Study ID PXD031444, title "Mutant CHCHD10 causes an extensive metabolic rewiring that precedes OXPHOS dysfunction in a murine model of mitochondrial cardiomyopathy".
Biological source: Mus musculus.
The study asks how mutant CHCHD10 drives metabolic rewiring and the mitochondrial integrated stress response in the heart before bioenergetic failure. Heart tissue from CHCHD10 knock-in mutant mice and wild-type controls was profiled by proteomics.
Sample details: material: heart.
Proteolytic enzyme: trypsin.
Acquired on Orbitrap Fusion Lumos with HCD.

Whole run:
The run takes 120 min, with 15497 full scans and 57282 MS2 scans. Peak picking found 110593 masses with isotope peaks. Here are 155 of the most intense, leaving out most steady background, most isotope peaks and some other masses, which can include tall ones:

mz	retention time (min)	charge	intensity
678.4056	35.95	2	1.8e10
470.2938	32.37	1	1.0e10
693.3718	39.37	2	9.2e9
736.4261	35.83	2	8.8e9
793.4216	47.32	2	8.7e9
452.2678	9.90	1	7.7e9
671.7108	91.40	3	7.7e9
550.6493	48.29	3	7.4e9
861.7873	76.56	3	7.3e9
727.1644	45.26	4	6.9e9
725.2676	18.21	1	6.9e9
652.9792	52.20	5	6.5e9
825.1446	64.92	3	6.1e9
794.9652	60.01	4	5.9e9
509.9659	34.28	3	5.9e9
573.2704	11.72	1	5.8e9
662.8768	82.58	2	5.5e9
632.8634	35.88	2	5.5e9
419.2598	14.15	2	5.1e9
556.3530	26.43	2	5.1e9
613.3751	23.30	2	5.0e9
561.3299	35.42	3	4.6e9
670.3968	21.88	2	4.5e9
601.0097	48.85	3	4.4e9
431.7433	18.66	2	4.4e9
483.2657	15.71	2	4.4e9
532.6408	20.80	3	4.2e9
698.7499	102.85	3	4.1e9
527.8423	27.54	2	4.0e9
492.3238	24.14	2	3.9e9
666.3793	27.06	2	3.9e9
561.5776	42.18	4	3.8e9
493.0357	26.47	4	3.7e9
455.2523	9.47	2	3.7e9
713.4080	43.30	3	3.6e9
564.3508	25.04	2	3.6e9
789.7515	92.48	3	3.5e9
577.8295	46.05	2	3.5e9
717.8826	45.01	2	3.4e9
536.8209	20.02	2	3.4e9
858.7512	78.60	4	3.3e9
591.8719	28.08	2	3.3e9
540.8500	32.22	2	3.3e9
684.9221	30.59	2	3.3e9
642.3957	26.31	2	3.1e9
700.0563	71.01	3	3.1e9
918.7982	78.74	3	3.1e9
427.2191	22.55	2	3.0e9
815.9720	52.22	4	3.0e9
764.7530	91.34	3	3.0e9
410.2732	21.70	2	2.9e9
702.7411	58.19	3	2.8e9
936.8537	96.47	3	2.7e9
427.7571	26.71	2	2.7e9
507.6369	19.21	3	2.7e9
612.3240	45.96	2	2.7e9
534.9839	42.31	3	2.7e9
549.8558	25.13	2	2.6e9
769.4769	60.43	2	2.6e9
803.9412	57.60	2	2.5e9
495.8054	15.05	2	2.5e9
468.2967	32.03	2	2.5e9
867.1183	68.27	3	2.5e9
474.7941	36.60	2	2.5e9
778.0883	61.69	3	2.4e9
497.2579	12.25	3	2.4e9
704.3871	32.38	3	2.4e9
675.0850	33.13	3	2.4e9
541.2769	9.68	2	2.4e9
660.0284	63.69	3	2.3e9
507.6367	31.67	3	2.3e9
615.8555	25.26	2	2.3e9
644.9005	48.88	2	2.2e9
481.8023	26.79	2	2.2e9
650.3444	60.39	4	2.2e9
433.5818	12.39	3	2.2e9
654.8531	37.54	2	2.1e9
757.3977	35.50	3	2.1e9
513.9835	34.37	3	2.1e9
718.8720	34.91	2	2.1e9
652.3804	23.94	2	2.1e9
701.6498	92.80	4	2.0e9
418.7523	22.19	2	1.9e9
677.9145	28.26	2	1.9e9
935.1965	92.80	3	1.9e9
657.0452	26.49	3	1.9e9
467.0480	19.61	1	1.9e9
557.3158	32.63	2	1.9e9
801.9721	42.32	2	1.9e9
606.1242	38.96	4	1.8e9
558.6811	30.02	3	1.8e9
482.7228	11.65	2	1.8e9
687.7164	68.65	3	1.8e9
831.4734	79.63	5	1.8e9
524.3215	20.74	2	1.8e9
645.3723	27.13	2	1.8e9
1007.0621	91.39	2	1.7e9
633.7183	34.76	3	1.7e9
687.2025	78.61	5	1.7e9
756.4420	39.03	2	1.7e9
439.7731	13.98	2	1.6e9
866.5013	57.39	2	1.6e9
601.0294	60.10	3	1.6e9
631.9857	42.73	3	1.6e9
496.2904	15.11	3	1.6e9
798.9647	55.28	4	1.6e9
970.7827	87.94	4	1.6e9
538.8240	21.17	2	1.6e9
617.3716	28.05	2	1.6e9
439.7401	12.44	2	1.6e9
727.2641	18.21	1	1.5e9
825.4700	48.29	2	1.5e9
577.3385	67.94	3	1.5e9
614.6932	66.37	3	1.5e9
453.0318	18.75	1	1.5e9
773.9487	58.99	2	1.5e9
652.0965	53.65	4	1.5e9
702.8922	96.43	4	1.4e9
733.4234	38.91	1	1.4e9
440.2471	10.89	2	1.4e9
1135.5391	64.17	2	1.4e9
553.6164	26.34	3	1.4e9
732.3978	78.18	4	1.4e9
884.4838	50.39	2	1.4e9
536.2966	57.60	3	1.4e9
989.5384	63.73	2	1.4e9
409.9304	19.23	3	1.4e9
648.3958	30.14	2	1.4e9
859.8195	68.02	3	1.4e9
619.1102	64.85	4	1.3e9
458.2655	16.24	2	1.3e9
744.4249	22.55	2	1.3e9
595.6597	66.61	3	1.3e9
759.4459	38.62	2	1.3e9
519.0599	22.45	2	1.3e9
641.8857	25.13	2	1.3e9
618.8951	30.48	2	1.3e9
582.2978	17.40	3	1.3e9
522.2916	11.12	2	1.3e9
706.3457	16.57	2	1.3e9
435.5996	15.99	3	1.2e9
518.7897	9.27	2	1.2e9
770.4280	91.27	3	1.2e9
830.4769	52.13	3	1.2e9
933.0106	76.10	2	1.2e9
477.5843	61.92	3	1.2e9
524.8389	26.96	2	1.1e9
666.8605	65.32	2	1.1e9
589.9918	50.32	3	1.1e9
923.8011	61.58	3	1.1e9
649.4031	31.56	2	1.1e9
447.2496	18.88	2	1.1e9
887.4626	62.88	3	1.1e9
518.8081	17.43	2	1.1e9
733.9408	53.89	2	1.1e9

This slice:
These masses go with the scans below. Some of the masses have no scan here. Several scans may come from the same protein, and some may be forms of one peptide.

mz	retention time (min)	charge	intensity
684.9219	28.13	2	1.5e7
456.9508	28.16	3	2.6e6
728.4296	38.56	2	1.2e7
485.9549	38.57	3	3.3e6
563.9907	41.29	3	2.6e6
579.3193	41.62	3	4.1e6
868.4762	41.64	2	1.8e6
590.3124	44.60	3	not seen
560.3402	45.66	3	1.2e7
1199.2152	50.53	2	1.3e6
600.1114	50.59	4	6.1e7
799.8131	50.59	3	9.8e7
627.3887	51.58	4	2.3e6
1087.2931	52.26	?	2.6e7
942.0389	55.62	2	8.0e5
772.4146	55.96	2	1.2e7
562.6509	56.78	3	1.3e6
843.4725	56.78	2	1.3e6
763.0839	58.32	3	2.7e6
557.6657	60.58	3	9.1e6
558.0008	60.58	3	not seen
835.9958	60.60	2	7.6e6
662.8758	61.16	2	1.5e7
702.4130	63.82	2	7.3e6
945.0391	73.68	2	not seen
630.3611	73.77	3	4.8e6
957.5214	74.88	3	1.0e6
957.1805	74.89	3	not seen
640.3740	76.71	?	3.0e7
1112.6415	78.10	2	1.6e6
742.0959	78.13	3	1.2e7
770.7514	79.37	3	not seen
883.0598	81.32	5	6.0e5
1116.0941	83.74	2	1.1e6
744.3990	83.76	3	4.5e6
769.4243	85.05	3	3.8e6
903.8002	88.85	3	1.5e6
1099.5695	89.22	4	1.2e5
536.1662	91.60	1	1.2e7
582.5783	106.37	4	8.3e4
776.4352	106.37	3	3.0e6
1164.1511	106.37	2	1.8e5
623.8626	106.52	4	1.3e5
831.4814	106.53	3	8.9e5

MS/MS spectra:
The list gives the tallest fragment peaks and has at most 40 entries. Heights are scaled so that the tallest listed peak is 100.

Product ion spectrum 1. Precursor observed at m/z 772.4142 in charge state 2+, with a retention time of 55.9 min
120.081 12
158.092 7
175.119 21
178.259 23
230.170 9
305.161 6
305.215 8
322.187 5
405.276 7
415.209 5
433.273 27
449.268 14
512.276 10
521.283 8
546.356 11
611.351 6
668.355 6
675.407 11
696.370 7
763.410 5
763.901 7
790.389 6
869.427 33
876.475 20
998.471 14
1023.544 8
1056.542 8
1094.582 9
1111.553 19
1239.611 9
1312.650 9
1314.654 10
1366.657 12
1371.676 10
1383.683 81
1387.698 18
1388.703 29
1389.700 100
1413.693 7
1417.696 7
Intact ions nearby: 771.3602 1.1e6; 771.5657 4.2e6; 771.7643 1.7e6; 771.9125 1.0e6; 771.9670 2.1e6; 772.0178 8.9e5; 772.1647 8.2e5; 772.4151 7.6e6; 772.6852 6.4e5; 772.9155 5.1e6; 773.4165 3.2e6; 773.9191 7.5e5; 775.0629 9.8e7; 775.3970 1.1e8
Possible sequences:
* [TMTpro]-QIESNFAQFR [0.99]
Protein: Dystrophin (Dmd, P11531)
Labelled peaks:
175.119: y1 +R
322.187: y2 +F
521.283: y4 +AQ
668.355: y5 +F
869.427: y7 +SN
998.471: y8 +E
1111.553: y9 +I
433.273: b1 +[TMTpro]-Q
546.356: b2 +I
675.407: b3 +E
876.475: b5 +SN
1023.544: b6 +F
1094.582: b7 +A
158.092: y1-NH3
305.161: y2-NH3
405.276: a1
763.410: precursor-H2O²⁺
763.901: precursor-NH3²⁺
120.081: immonium F
305.215: cleaved tag

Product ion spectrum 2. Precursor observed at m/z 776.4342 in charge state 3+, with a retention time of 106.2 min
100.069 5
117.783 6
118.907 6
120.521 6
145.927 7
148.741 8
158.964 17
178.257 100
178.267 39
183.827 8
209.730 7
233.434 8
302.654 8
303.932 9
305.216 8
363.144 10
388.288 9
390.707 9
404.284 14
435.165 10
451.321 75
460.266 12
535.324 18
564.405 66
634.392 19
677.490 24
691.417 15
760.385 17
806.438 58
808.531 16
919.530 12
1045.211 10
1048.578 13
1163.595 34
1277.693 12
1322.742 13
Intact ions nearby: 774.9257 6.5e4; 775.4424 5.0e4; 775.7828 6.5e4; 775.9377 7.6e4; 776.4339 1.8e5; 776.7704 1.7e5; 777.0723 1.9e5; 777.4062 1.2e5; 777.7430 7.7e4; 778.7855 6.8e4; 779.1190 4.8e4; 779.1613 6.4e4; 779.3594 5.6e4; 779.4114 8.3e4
Possible sequences:
* [TMTpro]-VMVGDLEDINEMIIK[TMTpro] [0.99]
Protein: Dystrophin (Dmd, P11531)
Labelled peaks:
451.321: y1 +K[TMTpro]
564.405: y2 +I
677.490: y3 +I
808.531: y4 +M
404.284: b1 +[TMTpro]-V
535.324: b2 +M
634.392: b3 +V
691.417: b4 +G
806.438: b5 +D
919.530: b6 +L
1048.578: b7 +E
1163.595: b8 +D
305.216: cleaved tag

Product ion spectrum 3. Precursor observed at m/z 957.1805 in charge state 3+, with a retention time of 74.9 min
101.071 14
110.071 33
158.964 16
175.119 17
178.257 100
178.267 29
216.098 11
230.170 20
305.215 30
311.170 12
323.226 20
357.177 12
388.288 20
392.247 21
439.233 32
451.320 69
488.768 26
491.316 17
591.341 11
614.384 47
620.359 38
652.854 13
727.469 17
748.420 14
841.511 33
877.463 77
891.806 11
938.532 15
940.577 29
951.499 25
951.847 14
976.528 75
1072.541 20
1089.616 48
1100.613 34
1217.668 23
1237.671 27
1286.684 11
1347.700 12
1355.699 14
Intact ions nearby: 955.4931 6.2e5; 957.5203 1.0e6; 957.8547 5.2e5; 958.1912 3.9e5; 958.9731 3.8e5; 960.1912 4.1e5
Possible sequences:
* [TMTpro]-SVEQEVIQSQLSHC[Carbamidomethyl]VNLYK[TMTpro] [0.90]
Protein: Dystrophin (Dmd, P11531)
Labelled peaks:
451.320: y1 +K[TMTpro]
614.384: y2 +Y
727.469: y3 +L
841.511: y4 +N
940.577: y5 +V
1100.613: y6 +C[Carbamidomethyl]
1237.671: y7 +H
392.247: b1 +[TMTpro]-S
491.316: b2 +V
620.359: b3 +E
748.420: b4 +Q
877.463: b5 +E
976.528: b6 +V
1089.616: b7 +I
1217.668: b8 +Q
1286.684: b9-H2O
216.098: int QS
357.177: int VEQ
101.071: immonium Q
110.071: immonium H
305.215: cleaved tag

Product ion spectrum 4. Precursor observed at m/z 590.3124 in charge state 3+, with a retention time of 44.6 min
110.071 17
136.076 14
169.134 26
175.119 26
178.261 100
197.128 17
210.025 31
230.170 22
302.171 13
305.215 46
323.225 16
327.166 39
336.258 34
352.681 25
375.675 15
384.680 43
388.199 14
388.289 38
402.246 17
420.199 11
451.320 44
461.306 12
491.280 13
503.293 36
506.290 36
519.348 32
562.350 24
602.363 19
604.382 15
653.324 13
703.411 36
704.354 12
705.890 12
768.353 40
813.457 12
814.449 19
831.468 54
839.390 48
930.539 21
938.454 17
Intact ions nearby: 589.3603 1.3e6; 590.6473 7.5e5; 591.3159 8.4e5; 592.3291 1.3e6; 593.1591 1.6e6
Possible sequences:
* [TMTpro]-SGGM[Oxidation]DAVQTVTGGLR [0.99]
Protein: EH domain-containing protein 4 (Ehd4, Q9EQP2)
Labelled peaks:
175.119: y1 +R
402.246: y4 +GGL
503.293: y5 +T
602.363: y6 +V
703.411: y7 +T
831.468: y8 +Q
930.539: y9 +V
506.290: b3 +[TMTpro]-SGG
653.324: b4 +M[Oxidation]
768.353: b5 +D
839.390: b6 +A
938.454: b7 +V
813.457: y8-H2O
814.449: y8-NH3
704.354: b5-CH4SO
302.171: int TVT
305.215: cleaved tag

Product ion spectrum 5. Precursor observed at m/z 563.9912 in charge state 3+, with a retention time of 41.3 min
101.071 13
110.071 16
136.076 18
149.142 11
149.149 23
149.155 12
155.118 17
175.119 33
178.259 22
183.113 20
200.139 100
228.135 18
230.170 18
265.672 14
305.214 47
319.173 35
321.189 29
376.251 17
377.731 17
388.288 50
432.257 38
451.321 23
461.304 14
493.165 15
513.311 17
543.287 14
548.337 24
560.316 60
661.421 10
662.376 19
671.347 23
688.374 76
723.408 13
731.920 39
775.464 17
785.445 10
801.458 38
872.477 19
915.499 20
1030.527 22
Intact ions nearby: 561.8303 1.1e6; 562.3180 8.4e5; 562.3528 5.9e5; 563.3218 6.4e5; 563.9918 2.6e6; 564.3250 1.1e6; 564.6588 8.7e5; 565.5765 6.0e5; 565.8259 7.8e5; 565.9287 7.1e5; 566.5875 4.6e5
Possible sequences:
* NIK[TMTpro]DNLQQISGR [0.99]
Protein: Dystrophin (Dmd, P11531)
Labelled peaks:
175.119: y1 +R
319.173: y3 +SG
432.257: y4 +I
560.316: y5 +Q
688.374: y6 +Q
801.458: y7 +L
915.499: y8 +N
1030.527: y9 +D
731.920: y10²⁺ +K[TMTpro]
228.135: b2 +NI
775.464: b4 +K[TMTpro]D
543.287: y5-NH3
671.347: y6-NH3
723.408: y10-NH3²⁺
872.477: b5-NH3
200.139: a2
548.337: int K[TMTpro]D
661.421: int IK[TMTpro]D
662.376: int K[TMTpro]DN
101.071: immonium Q
305.214: cleaved tag

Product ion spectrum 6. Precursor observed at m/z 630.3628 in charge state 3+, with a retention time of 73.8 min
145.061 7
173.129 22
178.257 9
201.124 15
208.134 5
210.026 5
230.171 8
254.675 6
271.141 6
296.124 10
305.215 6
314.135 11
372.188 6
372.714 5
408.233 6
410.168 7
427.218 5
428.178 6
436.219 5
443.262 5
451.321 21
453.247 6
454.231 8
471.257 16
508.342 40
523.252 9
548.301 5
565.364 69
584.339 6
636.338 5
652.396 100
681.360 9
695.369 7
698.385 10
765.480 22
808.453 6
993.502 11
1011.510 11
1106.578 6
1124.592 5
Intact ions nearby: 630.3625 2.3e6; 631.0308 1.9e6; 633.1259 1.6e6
Possible sequences:
* SLGNVINPDTIISGGK[TMTpro] [0.99]
Protein: Isoleucine--tRNA ligase, mitochondrial (Iars2, Q8BIJ6)
Labelled peaks:
451.321: y1 +K[TMTpro]
508.342: y2 +G
254.675: y2²⁺
565.364: y3 +G
652.396: y4 +S
765.480: y5 +I
201.124: b2 +SL
372.188: b4 +GN
471.257: b5 +V
584.339: b6 +I
698.385: b7 +N
1011.510: b10 +PDT
1124.592: b11 +I
453.247: b5-H2O
454.231: b5-NH3
681.360: b7-NH3
993.502: b10-H2O
1106.578: b11-H2O
173.129: a2
443.262: a5
145.061: int SG
271.141: int GNV
296.124: int PDT-H2O
314.135: int PDT
427.218: int PDTI
428.178: int NPDT
305.215: cleaved tag

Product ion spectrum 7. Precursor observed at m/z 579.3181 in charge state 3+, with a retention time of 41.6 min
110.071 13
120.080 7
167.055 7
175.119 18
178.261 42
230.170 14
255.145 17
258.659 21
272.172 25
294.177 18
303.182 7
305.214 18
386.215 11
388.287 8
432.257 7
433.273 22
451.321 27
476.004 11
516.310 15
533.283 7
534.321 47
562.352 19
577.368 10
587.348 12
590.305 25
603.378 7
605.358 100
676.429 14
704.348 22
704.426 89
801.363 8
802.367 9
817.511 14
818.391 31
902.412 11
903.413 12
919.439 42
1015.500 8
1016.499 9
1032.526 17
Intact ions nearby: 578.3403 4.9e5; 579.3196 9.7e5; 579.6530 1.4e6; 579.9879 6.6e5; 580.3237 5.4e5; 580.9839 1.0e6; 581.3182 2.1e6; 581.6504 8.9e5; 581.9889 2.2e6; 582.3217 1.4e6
Possible sequences:
* [TMTpro]-QTAVITNNGFNPR [0.99]
Protein: 1-phosphatidylinositol 4,5-bisphosphate phosphodiesterase delta-1 (Plcd1, Q8R3B1)
Labelled peaks:
175.119: y1 +R
272.172: y2 +P
386.215: y3 +N
533.283: y4 +F
590.305: y5 +G
704.348: y6 +N
818.391: y7 +N
919.439: y8 +T
1032.526: y9 +I
433.273: b1 +[TMTpro]-Q
534.321: b2 +T
605.358: b3 +A
704.426: b4 +V
817.511: b5 +I
255.145: y2-NH3
801.363: y7-NH3
902.412: y8-NH3
1015.500: y9-NH3
516.310: b2-H2O
587.348: b3-H2O
577.368: a3
676.429: a4
120.080: immonium F
305.214: cleaved tag
903.413: y8-NH3+i
1016.499: y9-NH3+i

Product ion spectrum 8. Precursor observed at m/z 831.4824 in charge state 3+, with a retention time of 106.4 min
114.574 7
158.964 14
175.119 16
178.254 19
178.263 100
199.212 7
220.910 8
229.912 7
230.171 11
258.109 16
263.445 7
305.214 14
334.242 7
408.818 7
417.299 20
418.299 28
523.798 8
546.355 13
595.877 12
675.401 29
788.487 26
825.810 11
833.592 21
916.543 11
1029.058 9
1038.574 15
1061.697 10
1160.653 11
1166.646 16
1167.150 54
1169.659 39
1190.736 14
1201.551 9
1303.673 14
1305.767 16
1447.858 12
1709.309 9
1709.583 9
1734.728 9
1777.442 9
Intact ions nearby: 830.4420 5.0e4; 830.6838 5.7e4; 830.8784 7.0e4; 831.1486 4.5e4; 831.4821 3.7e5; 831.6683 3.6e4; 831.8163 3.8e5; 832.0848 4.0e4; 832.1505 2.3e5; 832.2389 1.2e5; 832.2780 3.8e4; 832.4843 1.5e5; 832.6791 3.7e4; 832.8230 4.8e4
Possible sequences:
* [TMTpro]-LQELQEAADELDLK[TMTpro]LR [0.99]
Protein: Dystrophin (Dmd, P11531)
Labelled peaks:
175.119: y1 +R
833.592: y4 +LK[TMTpro]L
417.299: y4²⁺
1061.697: y6 +LD
1190.736: y7 +E
595.877: y7²⁺
1305.767: y8 +D
1447.858: y10 +AA
418.299: b1 +[TMTpro]-L
546.355: b2 +Q
675.401: b3 +E
788.487: b4 +L
916.543: b5 +Q
1029.058: y15-H2O²⁺
1169.659: b8-H2O
825.810: precursor-NH3³⁺
258.109: int QE
305.214: cleaved tag

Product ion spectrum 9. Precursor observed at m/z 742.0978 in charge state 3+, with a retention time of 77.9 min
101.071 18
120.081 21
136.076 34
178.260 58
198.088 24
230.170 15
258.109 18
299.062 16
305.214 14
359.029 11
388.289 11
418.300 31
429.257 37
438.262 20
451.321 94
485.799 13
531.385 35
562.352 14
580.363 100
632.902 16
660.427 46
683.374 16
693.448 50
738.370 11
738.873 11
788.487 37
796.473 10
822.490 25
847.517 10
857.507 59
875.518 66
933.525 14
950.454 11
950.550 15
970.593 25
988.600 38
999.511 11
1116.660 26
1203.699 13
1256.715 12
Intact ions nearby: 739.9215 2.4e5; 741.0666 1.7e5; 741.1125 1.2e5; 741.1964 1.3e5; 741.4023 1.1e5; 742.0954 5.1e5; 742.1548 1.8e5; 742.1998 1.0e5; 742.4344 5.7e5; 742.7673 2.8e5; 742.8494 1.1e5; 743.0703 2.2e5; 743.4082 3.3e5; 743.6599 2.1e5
Possible sequences:
* [TMTpro]-LLEQSIQSAQEIEK[TMTpro] [0.99]
Protein: Dystrophin (Dmd, P11531)
Labelled peaks:
451.321: y1 +K[TMTpro]
580.363: y2 +E
693.448: y3 +I
822.490: y4 +E
950.550: y5 +Q
418.300: b1 +[TMTpro]-L
531.385: b2 +L
660.427: b3 +E
788.487: b4 +Q
875.518: b5 +S
988.600: b6 +I
1116.660: b7 +Q
1203.699: b8 +S
562.352: y2-H2O
933.525: y5-NH3
857.507: b5-H2O
970.593: b6-H2O
1256.715: b9-H2O
847.517: a5
258.109: int EQ
101.071: immonium Q
305.214: cleaved tag

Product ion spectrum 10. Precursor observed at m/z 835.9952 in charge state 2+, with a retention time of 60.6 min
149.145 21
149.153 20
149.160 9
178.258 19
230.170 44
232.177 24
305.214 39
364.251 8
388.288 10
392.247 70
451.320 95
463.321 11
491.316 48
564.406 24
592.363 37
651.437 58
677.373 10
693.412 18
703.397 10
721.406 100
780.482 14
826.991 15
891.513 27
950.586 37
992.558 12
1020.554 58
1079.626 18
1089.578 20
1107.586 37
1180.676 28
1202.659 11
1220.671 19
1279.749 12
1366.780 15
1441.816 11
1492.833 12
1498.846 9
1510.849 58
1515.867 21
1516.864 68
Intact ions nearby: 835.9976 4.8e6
Possible sequences:
* [TMTpro]-SVTELGESLK[TMTpro] [0.99]
Protein: Dystrophin (Dmd, P11531)
Labelled peaks:
451.320: y1 +K[TMTpro]
564.406: y2 +L
651.437: y3 +S
780.482: y4 +E
950.586: y6 +LG
1079.626: y7 +E
1180.676: y8 +T
1279.749: y9 +V
392.247: b1 +[TMTpro]-S
491.316: b2 +V
592.363: b3 +T
721.406: b4 +E
891.513: b6 +LG
1020.554: b7 +E
1107.586: b8 +S
1220.671: b9 +L
703.397: b4-H2O
1089.578: b8-H2O
1202.659: b9-H2O
364.251: a1
463.321: a2
693.412: a4
992.558: a7
826.991: precursor-H2O²⁺
305.214: cleaved tag

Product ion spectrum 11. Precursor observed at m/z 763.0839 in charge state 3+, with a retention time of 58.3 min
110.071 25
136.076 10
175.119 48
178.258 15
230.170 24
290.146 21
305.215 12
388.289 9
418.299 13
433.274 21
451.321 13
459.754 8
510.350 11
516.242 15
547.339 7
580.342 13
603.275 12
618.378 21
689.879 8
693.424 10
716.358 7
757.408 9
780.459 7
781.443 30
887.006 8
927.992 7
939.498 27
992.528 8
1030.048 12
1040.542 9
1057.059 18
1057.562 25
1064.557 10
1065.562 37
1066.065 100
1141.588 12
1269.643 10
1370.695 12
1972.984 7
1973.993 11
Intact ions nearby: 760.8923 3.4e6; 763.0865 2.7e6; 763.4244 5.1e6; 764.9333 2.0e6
Possible sequences:
* [TMTpro]-QFLSETEK[TMTpro]LSPEDR [0.99]
Protein: Ubiquitin carboxyl-terminal hydrolase isozyme L1 (Uchl1, Q9R0P9)
Labelled peaks:
175.119: y1 +R
290.146: y2 +D
516.242: y4 +PE
603.275: y5 +S
716.358: y6 +L
689.879: y9²⁺ +TEK[TMTpro]
927.992: y13²⁺
433.274: b1 +[TMTpro]-Q
580.342: b2 +F
693.424: b3 +L
780.459: b4 +S
757.408: precursor-NH3³⁺
305.215: cleaved tag
Probably mixed in: [TMTpro]-LEAYHTQTTPLVEYYR/3 at m/z 763.40, with b2 547.339, b3 618.378, b4 781.443, y7 939.498, y8 1040.542, y9 1141.588, y10 1269.643, y11 1370.695

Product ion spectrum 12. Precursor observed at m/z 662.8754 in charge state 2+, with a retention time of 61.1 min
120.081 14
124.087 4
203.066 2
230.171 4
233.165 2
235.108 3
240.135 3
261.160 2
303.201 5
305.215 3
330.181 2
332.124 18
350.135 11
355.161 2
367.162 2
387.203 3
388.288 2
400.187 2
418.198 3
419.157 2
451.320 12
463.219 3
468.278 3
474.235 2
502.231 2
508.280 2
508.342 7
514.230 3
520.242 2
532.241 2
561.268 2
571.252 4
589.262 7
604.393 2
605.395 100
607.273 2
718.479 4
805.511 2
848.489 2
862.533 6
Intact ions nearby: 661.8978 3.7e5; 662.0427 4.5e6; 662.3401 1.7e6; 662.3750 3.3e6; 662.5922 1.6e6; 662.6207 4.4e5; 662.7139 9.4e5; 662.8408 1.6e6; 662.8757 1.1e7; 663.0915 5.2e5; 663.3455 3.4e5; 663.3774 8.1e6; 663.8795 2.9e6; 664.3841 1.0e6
Possible sequences:
* DSFLGSIPGK[TMTpro] [0.99]
Protein: Isoleucine--tRNA ligase, mitochondrial (Iars2, Q8BIJ6)
Labelled peaks:
451.320: y1 +K[TMTpro]
508.342: y2 +G
605.395: y3 +P
718.479: y4 +I
805.511: y5 +S
862.533: y6 +G
203.066: b2 +DS
350.135: b3 +F
463.219: b4 +L
520.242: b5 +G
607.273: b6 +S
332.124: b3-H2O
502.231: b5-H2O
589.262: b6-H2O
233.165: int FL-CO
235.108: int SF
261.160: int FL
120.081: immonium F
305.215: cleaved tag

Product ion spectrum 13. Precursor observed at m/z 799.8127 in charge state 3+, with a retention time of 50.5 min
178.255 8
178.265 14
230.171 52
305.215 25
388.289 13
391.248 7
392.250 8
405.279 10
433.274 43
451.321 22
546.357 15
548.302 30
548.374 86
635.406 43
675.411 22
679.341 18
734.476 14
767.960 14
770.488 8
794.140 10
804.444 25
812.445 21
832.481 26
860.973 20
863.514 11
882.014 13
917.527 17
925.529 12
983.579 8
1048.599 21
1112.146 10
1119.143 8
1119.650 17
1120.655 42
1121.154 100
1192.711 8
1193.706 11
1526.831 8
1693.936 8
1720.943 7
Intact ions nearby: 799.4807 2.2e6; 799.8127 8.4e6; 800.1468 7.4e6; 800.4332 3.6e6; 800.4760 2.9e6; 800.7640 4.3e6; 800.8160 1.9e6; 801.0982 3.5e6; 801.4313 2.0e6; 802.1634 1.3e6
Possible sequences:
* [TMTpro]-QIEELK[TMTpro]GQEVSPK[TMTpro] [0.99]
Protein: Ubiquitin carboxyl-terminal hydrolase isozyme L1 (Uchl1, Q9R0P9)
Labelled peaks:
451.321: y1 +K[TMTpro]
548.374: y2 +P
635.406: y3 +S
734.476: y4 +V
863.514: y5 +E
1048.599: y7 +GQ
433.274: b1 +[TMTpro]-Q
546.357: b2 +I
804.444: b4 +EE
917.527: b5 +L
767.960: b8²⁺ +K[TMTpro]GQ
832.481: b9²⁺ +E
882.014: b10²⁺ +V
925.529: b11²⁺ +S
405.279: a1
794.140: precursor-NH3³⁺
305.215: cleaved tag
Probably mixed in: [TMTpro]-QDMPPPGGYGPIDYK[TMTpro]R/3 at m/z 800.43, with b2 548.302, b3 679.341, y3 770.488, y11 1526.831, y13 1720.943

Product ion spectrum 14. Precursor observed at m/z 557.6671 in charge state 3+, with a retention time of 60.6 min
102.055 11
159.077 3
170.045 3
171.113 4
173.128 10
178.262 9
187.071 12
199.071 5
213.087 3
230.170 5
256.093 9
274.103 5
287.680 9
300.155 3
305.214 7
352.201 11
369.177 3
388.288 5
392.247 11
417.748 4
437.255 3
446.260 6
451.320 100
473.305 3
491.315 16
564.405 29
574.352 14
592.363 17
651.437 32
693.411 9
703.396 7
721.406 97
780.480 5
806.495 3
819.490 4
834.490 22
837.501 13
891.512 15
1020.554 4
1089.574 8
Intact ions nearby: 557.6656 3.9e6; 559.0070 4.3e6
The same neutral mass as scan 10, in a different charge state and at about the same time. Recurring here: that scan's b3, b4, b6, b7, y1, y2, y3 and y4.
Possible sequences:
* [TMTpro]-SVTELGESLK[TMTpro] [0.99]
Protein: Dystrophin (Dmd, P11531)
Labelled peaks:
451.320: y1 +K[TMTpro]
564.405: y2 +L
651.437: y3 +S
780.480: y4 +E
837.501: y5 +G
392.247: b1 +[TMTpro]-S
491.315: b2 +V
592.363: b3 +T
721.406: b4 +E
834.490: b5 +L
891.512: b6 +G
1020.554: b7 +E
819.490: y5-H2O
473.305: b2-H2O
574.352: b3-H2O
703.396: b4-H2O
1089.574: b8-H2O
693.411: a4
806.495: a5
159.077: int GE-CO
171.113: int LG
187.071: int GE
256.093: int GES-H2O
274.103: int GES
300.155: int ELG
102.055: immonium E
305.214: cleaved tag

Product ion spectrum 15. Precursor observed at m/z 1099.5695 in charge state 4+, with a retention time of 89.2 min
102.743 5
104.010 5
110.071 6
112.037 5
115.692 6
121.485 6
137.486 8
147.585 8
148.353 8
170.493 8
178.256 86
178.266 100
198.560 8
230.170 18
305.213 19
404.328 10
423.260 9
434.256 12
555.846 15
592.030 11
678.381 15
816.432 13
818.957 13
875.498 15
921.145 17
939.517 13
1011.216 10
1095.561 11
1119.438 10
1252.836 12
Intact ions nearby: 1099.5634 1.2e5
Possible sequences:
* [TMTpro]-ELMK[TMTpro]PWQDLQGEIETHTDIYHNLDENGQK[TMTpro] via the M+1 peak [0.25]
* [TMTpro]-ELMK[TMTpro]PWQDLQGEIETHTDIYHNLDEN[Deamidated]GQK[TMTpro] [0.20]
* [TMTpro]-ELMK[TMTpro]PWQDLQGEIETHTDIYHN[Deamidated]LDENGQK[TMTpro] [0.10]
Protein: Dystrophin (Dmd, P11531), if the peptide is right
Labelled peaks under the best match:
434.256: b1 +[TMTpro]-E
678.381: b3 +LM
555.846: b4²⁺ +K[TMTpro]
818.957: b8²⁺
875.498: b9²⁺ +L
939.517: b10²⁺ +Q
110.071: immonium H
305.213: cleaved tag

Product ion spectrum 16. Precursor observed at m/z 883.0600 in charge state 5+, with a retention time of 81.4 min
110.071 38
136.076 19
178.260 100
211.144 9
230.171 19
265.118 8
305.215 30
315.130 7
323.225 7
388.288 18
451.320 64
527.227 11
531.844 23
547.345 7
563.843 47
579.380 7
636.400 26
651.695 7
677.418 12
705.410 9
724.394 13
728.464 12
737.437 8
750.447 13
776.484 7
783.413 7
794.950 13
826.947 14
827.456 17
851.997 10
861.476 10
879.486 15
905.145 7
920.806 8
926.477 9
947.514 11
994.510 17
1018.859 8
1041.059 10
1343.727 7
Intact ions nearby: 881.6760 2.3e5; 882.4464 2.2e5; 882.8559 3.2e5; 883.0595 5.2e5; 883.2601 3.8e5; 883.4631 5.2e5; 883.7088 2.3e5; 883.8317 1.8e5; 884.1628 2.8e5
Possible sequences:
* [TMTpro]-ELM[Oxidation]K[TMTpro]PWQDLQGEIETHTDIYHNLDENGQK[TMTpro] via the M+1 peak [0.85]
Protein: Dystrophin (Dmd, P11531)
Labelled peaks:
451.320: y1 +K[TMTpro]
579.380: y2 +Q
636.400: y3 +G
750.447: y4 +N
879.486: y5 +E
994.510: y6 +D
547.345: b2 +[TMTpro]-EL
563.843: b4²⁺ +M[Oxidation]K[TMTpro]
705.410: b6²⁺ +PW
826.947: b8²⁺ +QD
947.514: b10²⁺ +LQ
861.476: y5-H2O
315.130: int QGE
527.227: int PWQD
110.071: immonium H
136.076: immonium Y
305.215: cleaved tag
827.456: b8²⁺+i

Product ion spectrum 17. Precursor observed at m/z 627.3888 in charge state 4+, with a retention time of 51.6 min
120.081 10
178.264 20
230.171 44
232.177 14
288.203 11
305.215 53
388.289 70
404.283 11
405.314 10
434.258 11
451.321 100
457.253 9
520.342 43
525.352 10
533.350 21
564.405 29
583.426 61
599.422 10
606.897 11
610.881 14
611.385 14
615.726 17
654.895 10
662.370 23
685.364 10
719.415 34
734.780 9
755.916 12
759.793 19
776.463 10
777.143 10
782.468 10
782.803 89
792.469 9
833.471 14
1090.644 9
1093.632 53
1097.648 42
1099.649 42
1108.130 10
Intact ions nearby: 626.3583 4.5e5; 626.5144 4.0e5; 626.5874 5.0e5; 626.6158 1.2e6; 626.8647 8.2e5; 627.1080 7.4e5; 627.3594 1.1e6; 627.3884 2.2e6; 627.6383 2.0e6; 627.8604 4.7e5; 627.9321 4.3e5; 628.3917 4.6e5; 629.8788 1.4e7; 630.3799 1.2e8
Possible sequences:
* [TMTpro]-ELDK[TMTpro]AESEIK[TMTpro]K[TMTpro] [0.98]
Protein: Rab GTPase-activating protein 1 (Rabgap1, A2AWA9)
Labelled peaks:
451.321: y1 +K[TMTpro]
606.897: y5²⁺
615.726: y8³⁺ +K[TMTpro]AE
434.258: b1 +[TMTpro]-E
662.370: b3 +LD
755.916: b8²⁺
305.215: cleaved tag

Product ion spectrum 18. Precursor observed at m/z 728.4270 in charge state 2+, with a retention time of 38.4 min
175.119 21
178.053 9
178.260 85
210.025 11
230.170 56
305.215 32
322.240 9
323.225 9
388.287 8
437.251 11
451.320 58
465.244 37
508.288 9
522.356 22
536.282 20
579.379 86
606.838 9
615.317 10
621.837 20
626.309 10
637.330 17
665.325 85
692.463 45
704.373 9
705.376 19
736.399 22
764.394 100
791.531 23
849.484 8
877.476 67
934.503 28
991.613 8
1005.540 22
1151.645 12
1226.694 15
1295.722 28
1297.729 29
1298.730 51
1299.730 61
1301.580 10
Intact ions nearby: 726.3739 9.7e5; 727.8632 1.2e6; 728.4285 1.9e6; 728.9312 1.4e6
Possible sequences:
* [TMTpro]-C[Carbamidomethyl]AEVIGAK[TMTpro] [0.99]
Protein: Isoleucine--tRNA ligase, mitochondrial (Iars2, Q8BIJ6)
Labelled peaks:
451.320: y1 +K[TMTpro]
522.356: y2 +A
579.379: y3 +G
692.463: y4 +I
791.531: y5 +V
991.613: y7 +AE
465.244: b1 +[TMTpro]-C[Carbamidomethyl]
536.282: b2 +A
665.325: b3 +E
764.394: b4 +V
877.476: b5 +I
934.503: b6 +G
1005.540: b7 +A
437.251: a1
508.288: a2
637.330: a3
736.399: a4
849.484: a5
305.215: cleaved tag

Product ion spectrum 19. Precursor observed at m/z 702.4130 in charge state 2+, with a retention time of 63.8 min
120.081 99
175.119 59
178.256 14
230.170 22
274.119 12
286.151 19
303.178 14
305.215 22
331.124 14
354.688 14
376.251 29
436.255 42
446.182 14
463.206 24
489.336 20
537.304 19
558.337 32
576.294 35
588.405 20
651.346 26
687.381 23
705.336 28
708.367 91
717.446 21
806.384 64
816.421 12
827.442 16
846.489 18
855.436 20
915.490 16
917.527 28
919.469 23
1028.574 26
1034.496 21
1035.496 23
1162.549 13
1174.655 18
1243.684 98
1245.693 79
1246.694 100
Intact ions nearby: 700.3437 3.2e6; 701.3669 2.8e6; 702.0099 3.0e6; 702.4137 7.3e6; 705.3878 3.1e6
Possible sequences:
* [TMTpro]-ALVEEALAQR [0.99]
Protein: MYG1 exonuclease (Myg1, Q9JK81)
Labelled peaks:
175.119: y1 +R
303.178: y2 +Q
558.337: y5 +ALA
687.381: y6 +E
816.421: y7 +E
915.490: y8 +V
1028.574: y9 +L
376.251: b1 +[TMTpro]-A
489.336: b2 +L
588.405: b3 +V
717.446: b4 +E
846.489: b5 +E
917.527: b6 +A
286.151: y2-NH3
305.215: cleaved tag
Probably mixed in: [TMTpro]-MTNGFSGADLTEIC[Carbamidomethyl]QR/3 at m/z 702.01, with y3 463.206, b2 537.304, y4 576.294, b3 651.346, y5 705.336, b4 708.367, y6 806.384, b5 855.436, y7 919.469, y8 1034.496, y10 1162.549

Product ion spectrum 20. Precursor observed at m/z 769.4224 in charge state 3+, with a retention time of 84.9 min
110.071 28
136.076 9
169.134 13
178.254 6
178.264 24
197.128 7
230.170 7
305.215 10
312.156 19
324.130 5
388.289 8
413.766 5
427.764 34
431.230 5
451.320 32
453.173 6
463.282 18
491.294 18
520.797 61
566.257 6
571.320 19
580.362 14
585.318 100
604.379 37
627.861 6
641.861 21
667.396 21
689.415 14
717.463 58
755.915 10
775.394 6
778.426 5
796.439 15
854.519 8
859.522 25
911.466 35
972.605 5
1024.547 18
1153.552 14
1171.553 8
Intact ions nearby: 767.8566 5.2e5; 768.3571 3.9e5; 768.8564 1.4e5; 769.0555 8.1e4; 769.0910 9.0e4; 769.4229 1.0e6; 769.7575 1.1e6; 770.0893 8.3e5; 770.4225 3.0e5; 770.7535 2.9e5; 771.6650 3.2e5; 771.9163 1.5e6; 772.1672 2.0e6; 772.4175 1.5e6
Possible sequences:
* [TMTpro]-WIIHADELLDESEK[TMTpro] [0.99]
Protein: Dystrophin (Dmd, P11531)
Labelled peaks:
451.320: y1 +K[TMTpro]
580.362: y2 +E
667.396: y3 +S
796.439: y4 +E
911.466: y5 +D
1024.547: y6 +L
491.294: b1 +[TMTpro]-W
604.379: b2 +I
717.463: b3 +I
854.519: b4 +H
427.764: b4²⁺
463.282: b5²⁺ +A
520.797: b6²⁺ +D
585.318: b7²⁺ +E
641.861: b8²⁺ +L
755.915: b10²⁺ +LD
778.426: y4-H2O
324.130: int HAD
453.173: int HADE
110.071: immonium H
305.215: cleaved tag

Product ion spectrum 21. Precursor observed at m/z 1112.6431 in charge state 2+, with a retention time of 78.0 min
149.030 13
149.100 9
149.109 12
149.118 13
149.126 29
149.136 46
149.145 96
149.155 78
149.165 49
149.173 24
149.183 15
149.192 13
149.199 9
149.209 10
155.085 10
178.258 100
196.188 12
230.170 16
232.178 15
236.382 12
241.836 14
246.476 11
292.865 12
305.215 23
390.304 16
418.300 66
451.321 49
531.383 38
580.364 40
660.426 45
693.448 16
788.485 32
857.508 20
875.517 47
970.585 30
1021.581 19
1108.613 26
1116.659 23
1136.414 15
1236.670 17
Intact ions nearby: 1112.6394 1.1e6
The same neutral mass as scan 9, in a different charge state and at about the same time. The peaks in common include that scan's b2, b3, b4, b5, b7, y1, y2 and y3.
Possible sequences:
* [TMTpro]-LLEQSIQSAQEIEK[TMTpro] [0.99]
Protein: Dystrophin (Dmd, P11531)
Labelled peaks:
451.321: y1 +K[TMTpro]
580.364: y2 +E
693.448: y3 +I
1021.581: y6 +AQE
1108.613: y7 +S
1236.670: y8 +Q
418.300: b1 +[TMTpro]-L
531.383: b2 +L
660.426: b3 +E
788.485: b4 +Q
875.517: b5 +S
1116.659: b7 +IQ
857.508: b5-H2O
970.585: b6-H2O
390.304: a1
305.215: cleaved tag

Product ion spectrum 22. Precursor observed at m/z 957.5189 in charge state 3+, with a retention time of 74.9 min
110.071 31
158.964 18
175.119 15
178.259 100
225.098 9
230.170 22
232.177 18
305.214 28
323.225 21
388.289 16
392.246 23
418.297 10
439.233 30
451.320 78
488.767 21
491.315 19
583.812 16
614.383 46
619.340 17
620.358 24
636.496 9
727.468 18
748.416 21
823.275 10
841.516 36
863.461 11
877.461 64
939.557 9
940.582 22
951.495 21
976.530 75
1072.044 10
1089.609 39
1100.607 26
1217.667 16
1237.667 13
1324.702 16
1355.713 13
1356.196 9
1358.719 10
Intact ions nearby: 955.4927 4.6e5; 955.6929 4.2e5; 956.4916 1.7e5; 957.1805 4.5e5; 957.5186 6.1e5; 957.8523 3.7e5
Possible sequences:
* [TMTpro]-SVEQEVIQSQLSHC[Carbamidomethyl]VNLYK[TMTpro] via the M+1 peak [0.99]
Protein: Dystrophin (Dmd, P11531)
Labelled peaks:
451.320: y1 +K[TMTpro]
614.383: y2 +Y
727.468: y3 +L
841.516: y4 +N
940.582: y5 +V
1100.607: y6 +C[Carbamidomethyl]
1237.667: y7 +H
619.340: y7²⁺
1324.702: y8 +S
392.246: b1 +[TMTpro]-S
491.315: b2 +V
620.358: b3 +E
748.416: b4 +Q
877.461: b5 +E
976.530: b6 +V
1089.609: b7 +I
1217.667: b8 +Q
1072.044: b16²⁺
225.098: int SH
110.071: immonium H
305.214: cleaved tag

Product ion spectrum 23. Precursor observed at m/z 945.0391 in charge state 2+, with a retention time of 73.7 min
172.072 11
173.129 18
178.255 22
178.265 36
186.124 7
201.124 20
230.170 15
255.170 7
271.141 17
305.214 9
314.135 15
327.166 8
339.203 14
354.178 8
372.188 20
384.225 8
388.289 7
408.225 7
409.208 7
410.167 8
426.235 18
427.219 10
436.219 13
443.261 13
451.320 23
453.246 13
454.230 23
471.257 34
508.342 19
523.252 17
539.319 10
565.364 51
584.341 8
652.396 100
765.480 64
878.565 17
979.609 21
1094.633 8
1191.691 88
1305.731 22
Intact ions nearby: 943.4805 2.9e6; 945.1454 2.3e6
The same neutral mass as scan 6, in a different charge state and at about the same time. The peaks in common include that scan's b4, b5, b6, y1, y2, y3, y4 and y5.
Possible sequences:
* SLGNVINPDTIISGGK[TMTpro] [0.99]
Protein: Isoleucine--tRNA ligase, mitochondrial (Iars2, Q8BIJ6)
Labelled peaks:
451.320: y1 +K[TMTpro]
508.342: y2 +G
565.364: y3 +G
652.396: y4 +S
765.480: y5 +I
878.565: y6 +I
979.609: y7 +T
1094.633: y8 +D
1191.691: y9 +P
1305.731: y10 +N
201.124: b2 +SL
372.188: b4 +GN
471.257: b5 +V
584.341: b6 +I
354.178: b4-H2O
453.246: b5-H2O
454.230: b5-NH3
173.129: a2
443.261: a5
172.072: int GN
271.141: int GNV
314.135: int PDT
384.225: int LGNV
427.219: int PDTI
305.214: cleaved tag

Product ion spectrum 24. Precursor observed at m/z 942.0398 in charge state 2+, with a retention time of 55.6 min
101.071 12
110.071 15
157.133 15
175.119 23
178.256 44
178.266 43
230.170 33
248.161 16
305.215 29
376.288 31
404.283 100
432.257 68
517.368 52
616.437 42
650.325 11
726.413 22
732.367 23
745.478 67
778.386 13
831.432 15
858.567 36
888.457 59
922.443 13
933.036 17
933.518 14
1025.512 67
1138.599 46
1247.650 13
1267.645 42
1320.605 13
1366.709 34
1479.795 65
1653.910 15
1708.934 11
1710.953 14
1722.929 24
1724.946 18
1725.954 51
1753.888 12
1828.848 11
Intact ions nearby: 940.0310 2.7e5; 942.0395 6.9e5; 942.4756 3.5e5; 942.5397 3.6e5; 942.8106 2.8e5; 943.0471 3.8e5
Possible sequences:
* [TMTpro]-VIVEIHGVGQDVASR [0.99]
Protein: 1-phosphatidylinositol 4,5-bisphosphate phosphodiesterase delta-1 (Plcd1, Q8R3B1)
Labelled peaks:
175.119: y1 +R
432.257: y4 +VAS
732.367: y7 +GQD
831.432: y8 +V
888.457: y9 +G
1025.512: y10 +H
1138.599: y11 +I
1267.645: y12 +E
1366.709: y13 +V
1479.795: y14 +I
404.283: b1 +[TMTpro]-V
517.368: b2 +I
616.437: b3 +V
745.478: b4 +E
858.567: b5 +I
726.413: b11²⁺
376.288: a1
933.036: precursor-H2O²⁺
933.518: precursor-NH3²⁺
101.071: immonium Q
110.071: immonium H
305.215: cleaved tag

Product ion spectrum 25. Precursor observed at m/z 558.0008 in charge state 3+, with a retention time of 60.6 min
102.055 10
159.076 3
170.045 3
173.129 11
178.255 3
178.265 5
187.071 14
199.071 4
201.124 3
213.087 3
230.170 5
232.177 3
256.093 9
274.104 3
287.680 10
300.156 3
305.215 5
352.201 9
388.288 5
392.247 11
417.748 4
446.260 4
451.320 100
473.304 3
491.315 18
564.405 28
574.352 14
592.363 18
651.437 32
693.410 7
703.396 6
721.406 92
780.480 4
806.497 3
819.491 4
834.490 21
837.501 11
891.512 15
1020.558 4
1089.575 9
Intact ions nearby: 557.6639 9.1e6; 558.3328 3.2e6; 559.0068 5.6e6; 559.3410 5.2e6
Possible sequences:
* [TMTpro]-SVTELGESLK[TMTpro] via the M+1 peak [0.99]
Protein: Dystrophin (Dmd, P11531)
Labelled peaks:
451.320: y1 +K[TMTpro]
564.405: y2 +L
651.437: y3 +S
780.480: y4 +E
837.501: y5 +G
392.247: b1 +[TMTpro]-S
491.315: b2 +V
592.363: b3 +T
721.406: b4 +E
834.490: b5 +L
891.512: b6 +G
1020.558: b7 +E
819.491: y5-H2O
473.304: b2-H2O
574.352: b3-H2O
703.396: b4-H2O
1089.575: b8-H2O
693.410: a4
806.497: a5
159.076: int GE-CO
173.129: int VT-CO
187.071: int GE
201.124: int VT
256.093: int GES-H2O
274.104: int GES
300.156: int ELG
102.055: immonium E
305.215: cleaved tag

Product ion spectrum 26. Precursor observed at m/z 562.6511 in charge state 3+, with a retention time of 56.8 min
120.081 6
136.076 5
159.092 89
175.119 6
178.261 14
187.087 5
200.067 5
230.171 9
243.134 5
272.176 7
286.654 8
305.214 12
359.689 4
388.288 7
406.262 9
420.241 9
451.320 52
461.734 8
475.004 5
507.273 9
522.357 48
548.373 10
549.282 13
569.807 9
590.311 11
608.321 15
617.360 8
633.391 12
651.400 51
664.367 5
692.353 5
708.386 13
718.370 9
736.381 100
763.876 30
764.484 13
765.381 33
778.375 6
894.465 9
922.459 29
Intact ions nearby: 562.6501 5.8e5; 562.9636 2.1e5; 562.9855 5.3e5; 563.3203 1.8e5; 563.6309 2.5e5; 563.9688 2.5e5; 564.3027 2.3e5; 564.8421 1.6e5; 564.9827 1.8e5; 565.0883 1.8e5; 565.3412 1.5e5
Possible sequences:
* [TMTpro]-DSTQWLEAK[TMTpro] [0.99]
Protein: Dystrophin (Dmd, P11531)
Labelled peaks:
451.320: y1 +K[TMTpro]
522.357: y2 +A
651.400: y3 +E
764.484: y4 +L
420.241: b1 +[TMTpro]-D
507.273: b2 +S
608.321: b3 +T
736.381: b4 +Q
922.459: b5 +W
633.391: y3-H2O
590.311: b3-H2O
718.370: b4-H2O
708.386: a4
894.465: a5
243.134: int LE
159.092: immonium W
305.214: cleaved tag

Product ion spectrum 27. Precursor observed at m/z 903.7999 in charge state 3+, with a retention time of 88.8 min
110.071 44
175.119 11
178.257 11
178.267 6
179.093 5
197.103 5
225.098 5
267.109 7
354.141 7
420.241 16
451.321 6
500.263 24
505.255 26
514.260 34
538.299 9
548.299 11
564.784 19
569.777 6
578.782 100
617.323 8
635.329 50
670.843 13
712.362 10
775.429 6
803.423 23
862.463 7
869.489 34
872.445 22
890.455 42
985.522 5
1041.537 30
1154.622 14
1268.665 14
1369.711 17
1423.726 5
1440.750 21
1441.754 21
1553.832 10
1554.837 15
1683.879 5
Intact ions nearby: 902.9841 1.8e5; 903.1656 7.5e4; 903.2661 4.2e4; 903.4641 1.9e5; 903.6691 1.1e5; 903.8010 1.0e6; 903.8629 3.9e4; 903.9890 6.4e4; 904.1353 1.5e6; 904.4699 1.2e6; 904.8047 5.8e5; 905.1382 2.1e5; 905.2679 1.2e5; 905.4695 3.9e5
Possible sequences:
* [TMTpro]-DQSPASHEIATNLGDFAISLYR [0.99]
Protein: Alpha-1-antitrypsin 1-2 (Serpina1b, P22599) (or a close relative)
Labelled peaks:
175.119: y1 +R
538.299: y4 +SLY
869.489: y7 +FAI
1041.537: y9 +GD
1154.622: y10 +L
1268.665: y11 +N
1369.711: y12 +T
1440.750: y13 +A
1553.832: y14 +I
420.241: b1 +[TMTpro]-D
548.299: b2 +Q
635.329: b3 +S
803.423: b5 +PA
890.455: b6 +S
514.260: b7²⁺ +H
578.782: b8²⁺ +E
670.843: b10²⁺ +IA
617.323: b3-H2O
872.445: b6-H2O
505.255: b7-H2O²⁺
569.777: b8-H2O²⁺
1423.726: b11-H2O
712.362: b11-H2O²⁺
775.429: a5
862.463: a6
197.103: int SH-CO
225.098: int SH
267.109: int HE
354.141: int SHE
110.071: immonium H
1441.754: y13+i
1554.837: y14+i

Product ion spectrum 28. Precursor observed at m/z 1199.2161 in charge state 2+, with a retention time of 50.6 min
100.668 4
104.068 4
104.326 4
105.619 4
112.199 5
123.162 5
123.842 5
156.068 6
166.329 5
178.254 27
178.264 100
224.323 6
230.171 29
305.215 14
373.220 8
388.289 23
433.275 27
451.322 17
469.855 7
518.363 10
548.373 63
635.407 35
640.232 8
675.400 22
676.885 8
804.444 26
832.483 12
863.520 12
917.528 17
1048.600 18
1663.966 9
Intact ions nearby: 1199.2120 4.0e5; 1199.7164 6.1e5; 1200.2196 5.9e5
Same neutral mass as scan 13, in a different charge state and at about the same time. The peaks in common include that scan's b4, b5, b9²⁺, y1, y2, y3, y5 and y7.
Possible sequences:
* [TMTpro]-QIEELK[TMTpro]GQEVSPK[TMTpro] [0.99]
Protein: Ubiquitin carboxyl-terminal hydrolase isozyme L1 (Uchl1, Q9R0P9)
Labelled peaks:
451.322: y1 +K[TMTpro]
548.373: y2 +P
635.407: y3 +S
863.520: y5 +EV
1048.600: y7 +GQ
433.275: b1 +[TMTpro]-Q
675.400: b3 +IE
804.444: b4 +E
917.528: b5 +L
1663.966: b9
832.483: b9²⁺
518.363: a2
305.215: cleaved tag

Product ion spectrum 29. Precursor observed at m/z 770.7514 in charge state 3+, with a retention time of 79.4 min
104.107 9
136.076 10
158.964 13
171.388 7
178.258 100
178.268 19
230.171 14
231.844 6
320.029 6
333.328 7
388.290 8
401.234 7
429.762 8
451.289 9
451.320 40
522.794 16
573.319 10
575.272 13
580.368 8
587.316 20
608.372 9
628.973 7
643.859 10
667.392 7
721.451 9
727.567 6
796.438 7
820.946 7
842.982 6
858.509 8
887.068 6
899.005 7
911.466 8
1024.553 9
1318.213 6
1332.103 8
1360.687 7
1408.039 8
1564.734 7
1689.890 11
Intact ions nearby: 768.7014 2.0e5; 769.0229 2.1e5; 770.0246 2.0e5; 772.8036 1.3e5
Relative to scan 20, the neutral mass is about 3.99 Da heavier. Recurring here: scan 20's y1, y2, y3, y4, y5 and y6. Moved by the same mass, divided by the ion's charge: that scan's b2 to 608.372, b3 to 721.451, b4 to 858.509, b4²⁺ to 429.762, b6²⁺ to 522.794.
Possible sequences:
* [TMTpro]-W[Trp->Kynurenin]IIHADELLDESEK[TMTpro] [0.90]
Protein: Dystrophin (Dmd, P11531)
Labelled peaks:
451.320: y1 +K[TMTpro]
580.368: y2 +E
667.392: y3 +S
796.438: y4 +E
911.466: y5 +D
1024.553: y6 +L
608.372: b2 +[TMTpro]-W[Trp->Kynurenin]I
721.451: b3 +I
858.509: b4 +H
429.762: b4²⁺
522.794: b6²⁺ +AD
587.316: b7²⁺ +E
643.859: b8²⁺ +L

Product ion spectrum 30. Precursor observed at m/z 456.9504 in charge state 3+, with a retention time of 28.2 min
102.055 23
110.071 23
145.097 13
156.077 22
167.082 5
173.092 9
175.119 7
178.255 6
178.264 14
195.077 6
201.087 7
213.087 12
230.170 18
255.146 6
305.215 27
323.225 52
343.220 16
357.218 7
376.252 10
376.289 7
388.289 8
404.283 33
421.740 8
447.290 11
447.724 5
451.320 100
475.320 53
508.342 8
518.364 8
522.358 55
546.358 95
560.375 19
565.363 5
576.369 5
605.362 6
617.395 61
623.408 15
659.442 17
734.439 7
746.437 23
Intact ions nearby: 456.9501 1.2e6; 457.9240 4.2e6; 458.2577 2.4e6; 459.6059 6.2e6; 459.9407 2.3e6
Possible sequences:
* [TMTpro]-VAAAETAK[TMTpro] [0.99]
Protein: Dystrophin (Dmd, P11531)
Labelled peaks:
451.320: y1 +K[TMTpro]
522.358: y2 +A
623.408: y3 +T
404.283: b1 +[TMTpro]-V
475.320: b2 +A
546.358: b3 +A
617.395: b4 +A
746.437: b5 +E
734.439: y4-H2O
376.289: a1
518.364: a3
145.097: int TA-CO
173.092: int TA
201.087: int AE
102.055: immonium E
305.215: cleaved tag

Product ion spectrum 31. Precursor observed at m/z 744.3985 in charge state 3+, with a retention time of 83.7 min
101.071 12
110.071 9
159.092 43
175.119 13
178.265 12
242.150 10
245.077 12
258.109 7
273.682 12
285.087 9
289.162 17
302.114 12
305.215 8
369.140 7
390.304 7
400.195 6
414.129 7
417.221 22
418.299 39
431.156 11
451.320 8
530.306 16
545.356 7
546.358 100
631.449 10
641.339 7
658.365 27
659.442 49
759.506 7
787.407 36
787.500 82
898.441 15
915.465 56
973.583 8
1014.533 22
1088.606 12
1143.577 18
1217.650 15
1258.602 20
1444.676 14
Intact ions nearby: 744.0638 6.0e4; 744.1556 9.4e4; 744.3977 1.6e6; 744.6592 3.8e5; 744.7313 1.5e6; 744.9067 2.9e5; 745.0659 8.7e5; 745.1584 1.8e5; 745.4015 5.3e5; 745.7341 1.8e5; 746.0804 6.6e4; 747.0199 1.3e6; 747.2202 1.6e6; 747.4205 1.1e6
Possible sequences:
* [TMTpro]-IQIQWDEVQEQLQNR [0.99]
Protein: Dystrophin (Dmd, P11531)
Labelled peaks:
175.119: y1 +R
289.162: y2 +N
417.221: y3 +Q
530.306: y4 +L
658.365: y5 +Q
787.407: y6 +E
915.465: y7 +Q
1014.533: y8 +V
1143.577: y9 +E
1258.602: y10 +D
1444.676: y11 +W
418.299: b1 +[TMTpro]-I
546.358: b2 +Q
659.442: b3 +I
787.500: b4 +Q
973.583: b5 +W
1088.606: b6 +D
1217.650: b7 +E
400.195: y3-NH3
641.339: y5-NH3
898.441: y7-NH3
390.304: a1
631.449: a3
759.506: a4
242.150: int QI
245.077: int DE
258.109: int QE
302.114: int WD
431.156: int WDE
101.071: immonium Q
159.092: immonium W
305.215: cleaved tag

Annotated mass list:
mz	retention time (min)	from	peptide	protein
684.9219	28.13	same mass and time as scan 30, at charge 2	[TMTpro]-VAAAETAK[TMTpro]	Dmd
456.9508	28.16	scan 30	[TMTpro]-VAAAETAK[TMTpro]	Dmd
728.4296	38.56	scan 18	[TMTpro]-C[Carbamidomethyl]AEVIGAK[TMTpro]	Iars2
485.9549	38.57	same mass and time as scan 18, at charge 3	[TMTpro]-C[Carbamidomethyl]AEVIGAK[TMTpro]	Iars2
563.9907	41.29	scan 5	NIK[TMTpro]DNLQQISGR	Dmd
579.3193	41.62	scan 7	[TMTpro]-QTAVITNNGFNPR	Plcd1
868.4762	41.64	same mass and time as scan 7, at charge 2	[TMTpro]-QTAVITNNGFNPR	Plcd1
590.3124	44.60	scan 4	[TMTpro]-SGGM[Oxidation]DAVQTVTGGLR	Ehd4
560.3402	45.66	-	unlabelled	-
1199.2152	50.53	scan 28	[TMTpro]-QIEELK[TMTpro]GQEVSPK[TMTpro]	Uchl1
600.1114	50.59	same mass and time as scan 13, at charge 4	[TMTpro]-QIEELK[TMTpro]GQEVSPK[TMTpro]	Uchl1
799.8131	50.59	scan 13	[TMTpro]-QIEELK[TMTpro]GQEVSPK[TMTpro]	Uchl1
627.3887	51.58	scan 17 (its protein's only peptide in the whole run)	[TMTpro]-ELDK[TMTpro]AESEIK[TMTpro]K[TMTpro]	Rabgap1 (rests on one peptide)
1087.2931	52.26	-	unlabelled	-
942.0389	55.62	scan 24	[TMTpro]-VIVEIHGVGQDVASR	Plcd1
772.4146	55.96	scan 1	[TMTpro]-QIESNFAQFR	Dmd
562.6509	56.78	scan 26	[TMTpro]-DSTQWLEAK[TMTpro]	Dmd
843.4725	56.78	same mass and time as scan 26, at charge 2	[TMTpro]-DSTQWLEAK[TMTpro]	Dmd
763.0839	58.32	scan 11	[TMTpro]-QFLSETEK[TMTpro]LSPEDR	Uchl1
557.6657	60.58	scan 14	[TMTpro]-SVTELGESLK[TMTpro]	Dmd
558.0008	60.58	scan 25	[TMTpro]-SVTELGESLK[TMTpro] via the M+1 peak	Dmd
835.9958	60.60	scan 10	[TMTpro]-SVTELGESLK[TMTpro]	Dmd
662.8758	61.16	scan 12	DSFLGSIPGK[TMTpro]	Iars2
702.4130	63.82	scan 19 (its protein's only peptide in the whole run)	[TMTpro]-ALVEEALAQR	Myg1 (rests on one peptide)
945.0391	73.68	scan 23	SLGNVINPDTIISGGK[TMTpro]	Iars2
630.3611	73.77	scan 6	SLGNVINPDTIISGGK[TMTpro]	Iars2
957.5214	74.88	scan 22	[TMTpro]-SVEQEVIQSQLSHC[Carbamidomethyl]VNLYK[TMTpro] via the M+1 peak	Dmd
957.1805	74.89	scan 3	[TMTpro]-SVEQEVIQSQLSHC[Carbamidomethyl]VNLYK[TMTpro]	Dmd
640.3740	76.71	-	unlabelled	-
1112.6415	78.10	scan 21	[TMTpro]-LLEQSIQSAQEIEK[TMTpro]	Dmd
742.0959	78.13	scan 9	[TMTpro]-LLEQSIQSAQEIEK[TMTpro]	Dmd
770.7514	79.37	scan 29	[TMTpro]-W[Trp->Kynurenin]IIHADELLDESEK[TMTpro]	Dmd
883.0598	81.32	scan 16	[TMTpro]-ELM[Oxidation]K[TMTpro]PWQDLQGEIETHTDIYHNLDENGQK[TMTpro] via the M+1 peak	Dmd
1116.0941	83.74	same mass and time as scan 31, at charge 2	[TMTpro]-IQIQWDEVQEQLQNR	Dmd
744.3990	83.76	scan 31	[TMTpro]-IQIQWDEVQEQLQNR	Dmd
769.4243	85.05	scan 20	[TMTpro]-WIIHADELLDESEK[TMTpro]	Dmd
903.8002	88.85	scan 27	[TMTpro]-DQSPASHEIATNLGDFAISLYR	Serpina1b (or a close relative)
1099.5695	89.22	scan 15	[TMTpro]-ELMK[TMTpro]PWQDLQGEIETHTDIYHNLDENGQK[TMTpro] via the M+1 peak (only a guess)	Dmd, if the peptide is right
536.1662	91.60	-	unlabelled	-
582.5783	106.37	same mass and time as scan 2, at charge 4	[TMTpro]-VMVGDLEDINEMIIK[TMTpro]	Dmd
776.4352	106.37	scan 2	[TMTpro]-VMVGDLEDINEMIIK[TMTpro]	Dmd
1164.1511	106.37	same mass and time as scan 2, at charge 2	[TMTpro]-VMVGDLEDINEMIIK[TMTpro]	Dmd
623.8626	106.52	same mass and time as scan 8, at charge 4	[TMTpro]-LQELQEAADELDLK[TMTpro]LR	Dmd
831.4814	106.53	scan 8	[TMTpro]-LQELQEAADELDLK[TMTpro]LR	Dmd

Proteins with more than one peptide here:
- Scans 1, 2, 3, 5, 8, 9, 10, 14, 16, 20, 21, 22, 25, 26, 29, 30 and 31: 12 peptides of Dystrophin (Dmd, P11531). These scans cover residues 1366-1379, 1494-1512, 1632-1641, 1696-1709, 1960-1969, 2042-2053, 2491-2505, 2550-2564, 2574-2582, 2726-2754, 2929-2944 and 3294-3301 of its 3678 residues. Scan 15 may belong here too.
- Scans 6, 12, 18 and 23: 3 peptides of Isoleucine--tRNA ligase, mitochondrial (Iars2, Q8BIJ6). These scans cover residues 668-683, 887-896 and 1005-1012 of its 1012 residues.
- Scans 7 and 24: 2 peptides of 1-phosphatidylinositol 4,5-bisphosphate phosphodiesterase delta-1 (Plcd1, Q8R3B1). These scans cover residues 656-683 of its 756 residues.
- Scans 11, 13 and 28: 2 peptides of Ubiquitin carboxyl-terminal hydrolase isozyme L1 (Uchl1, Q9R0P9). These scans cover residues 66-78 and 116-129 of its 223 residues.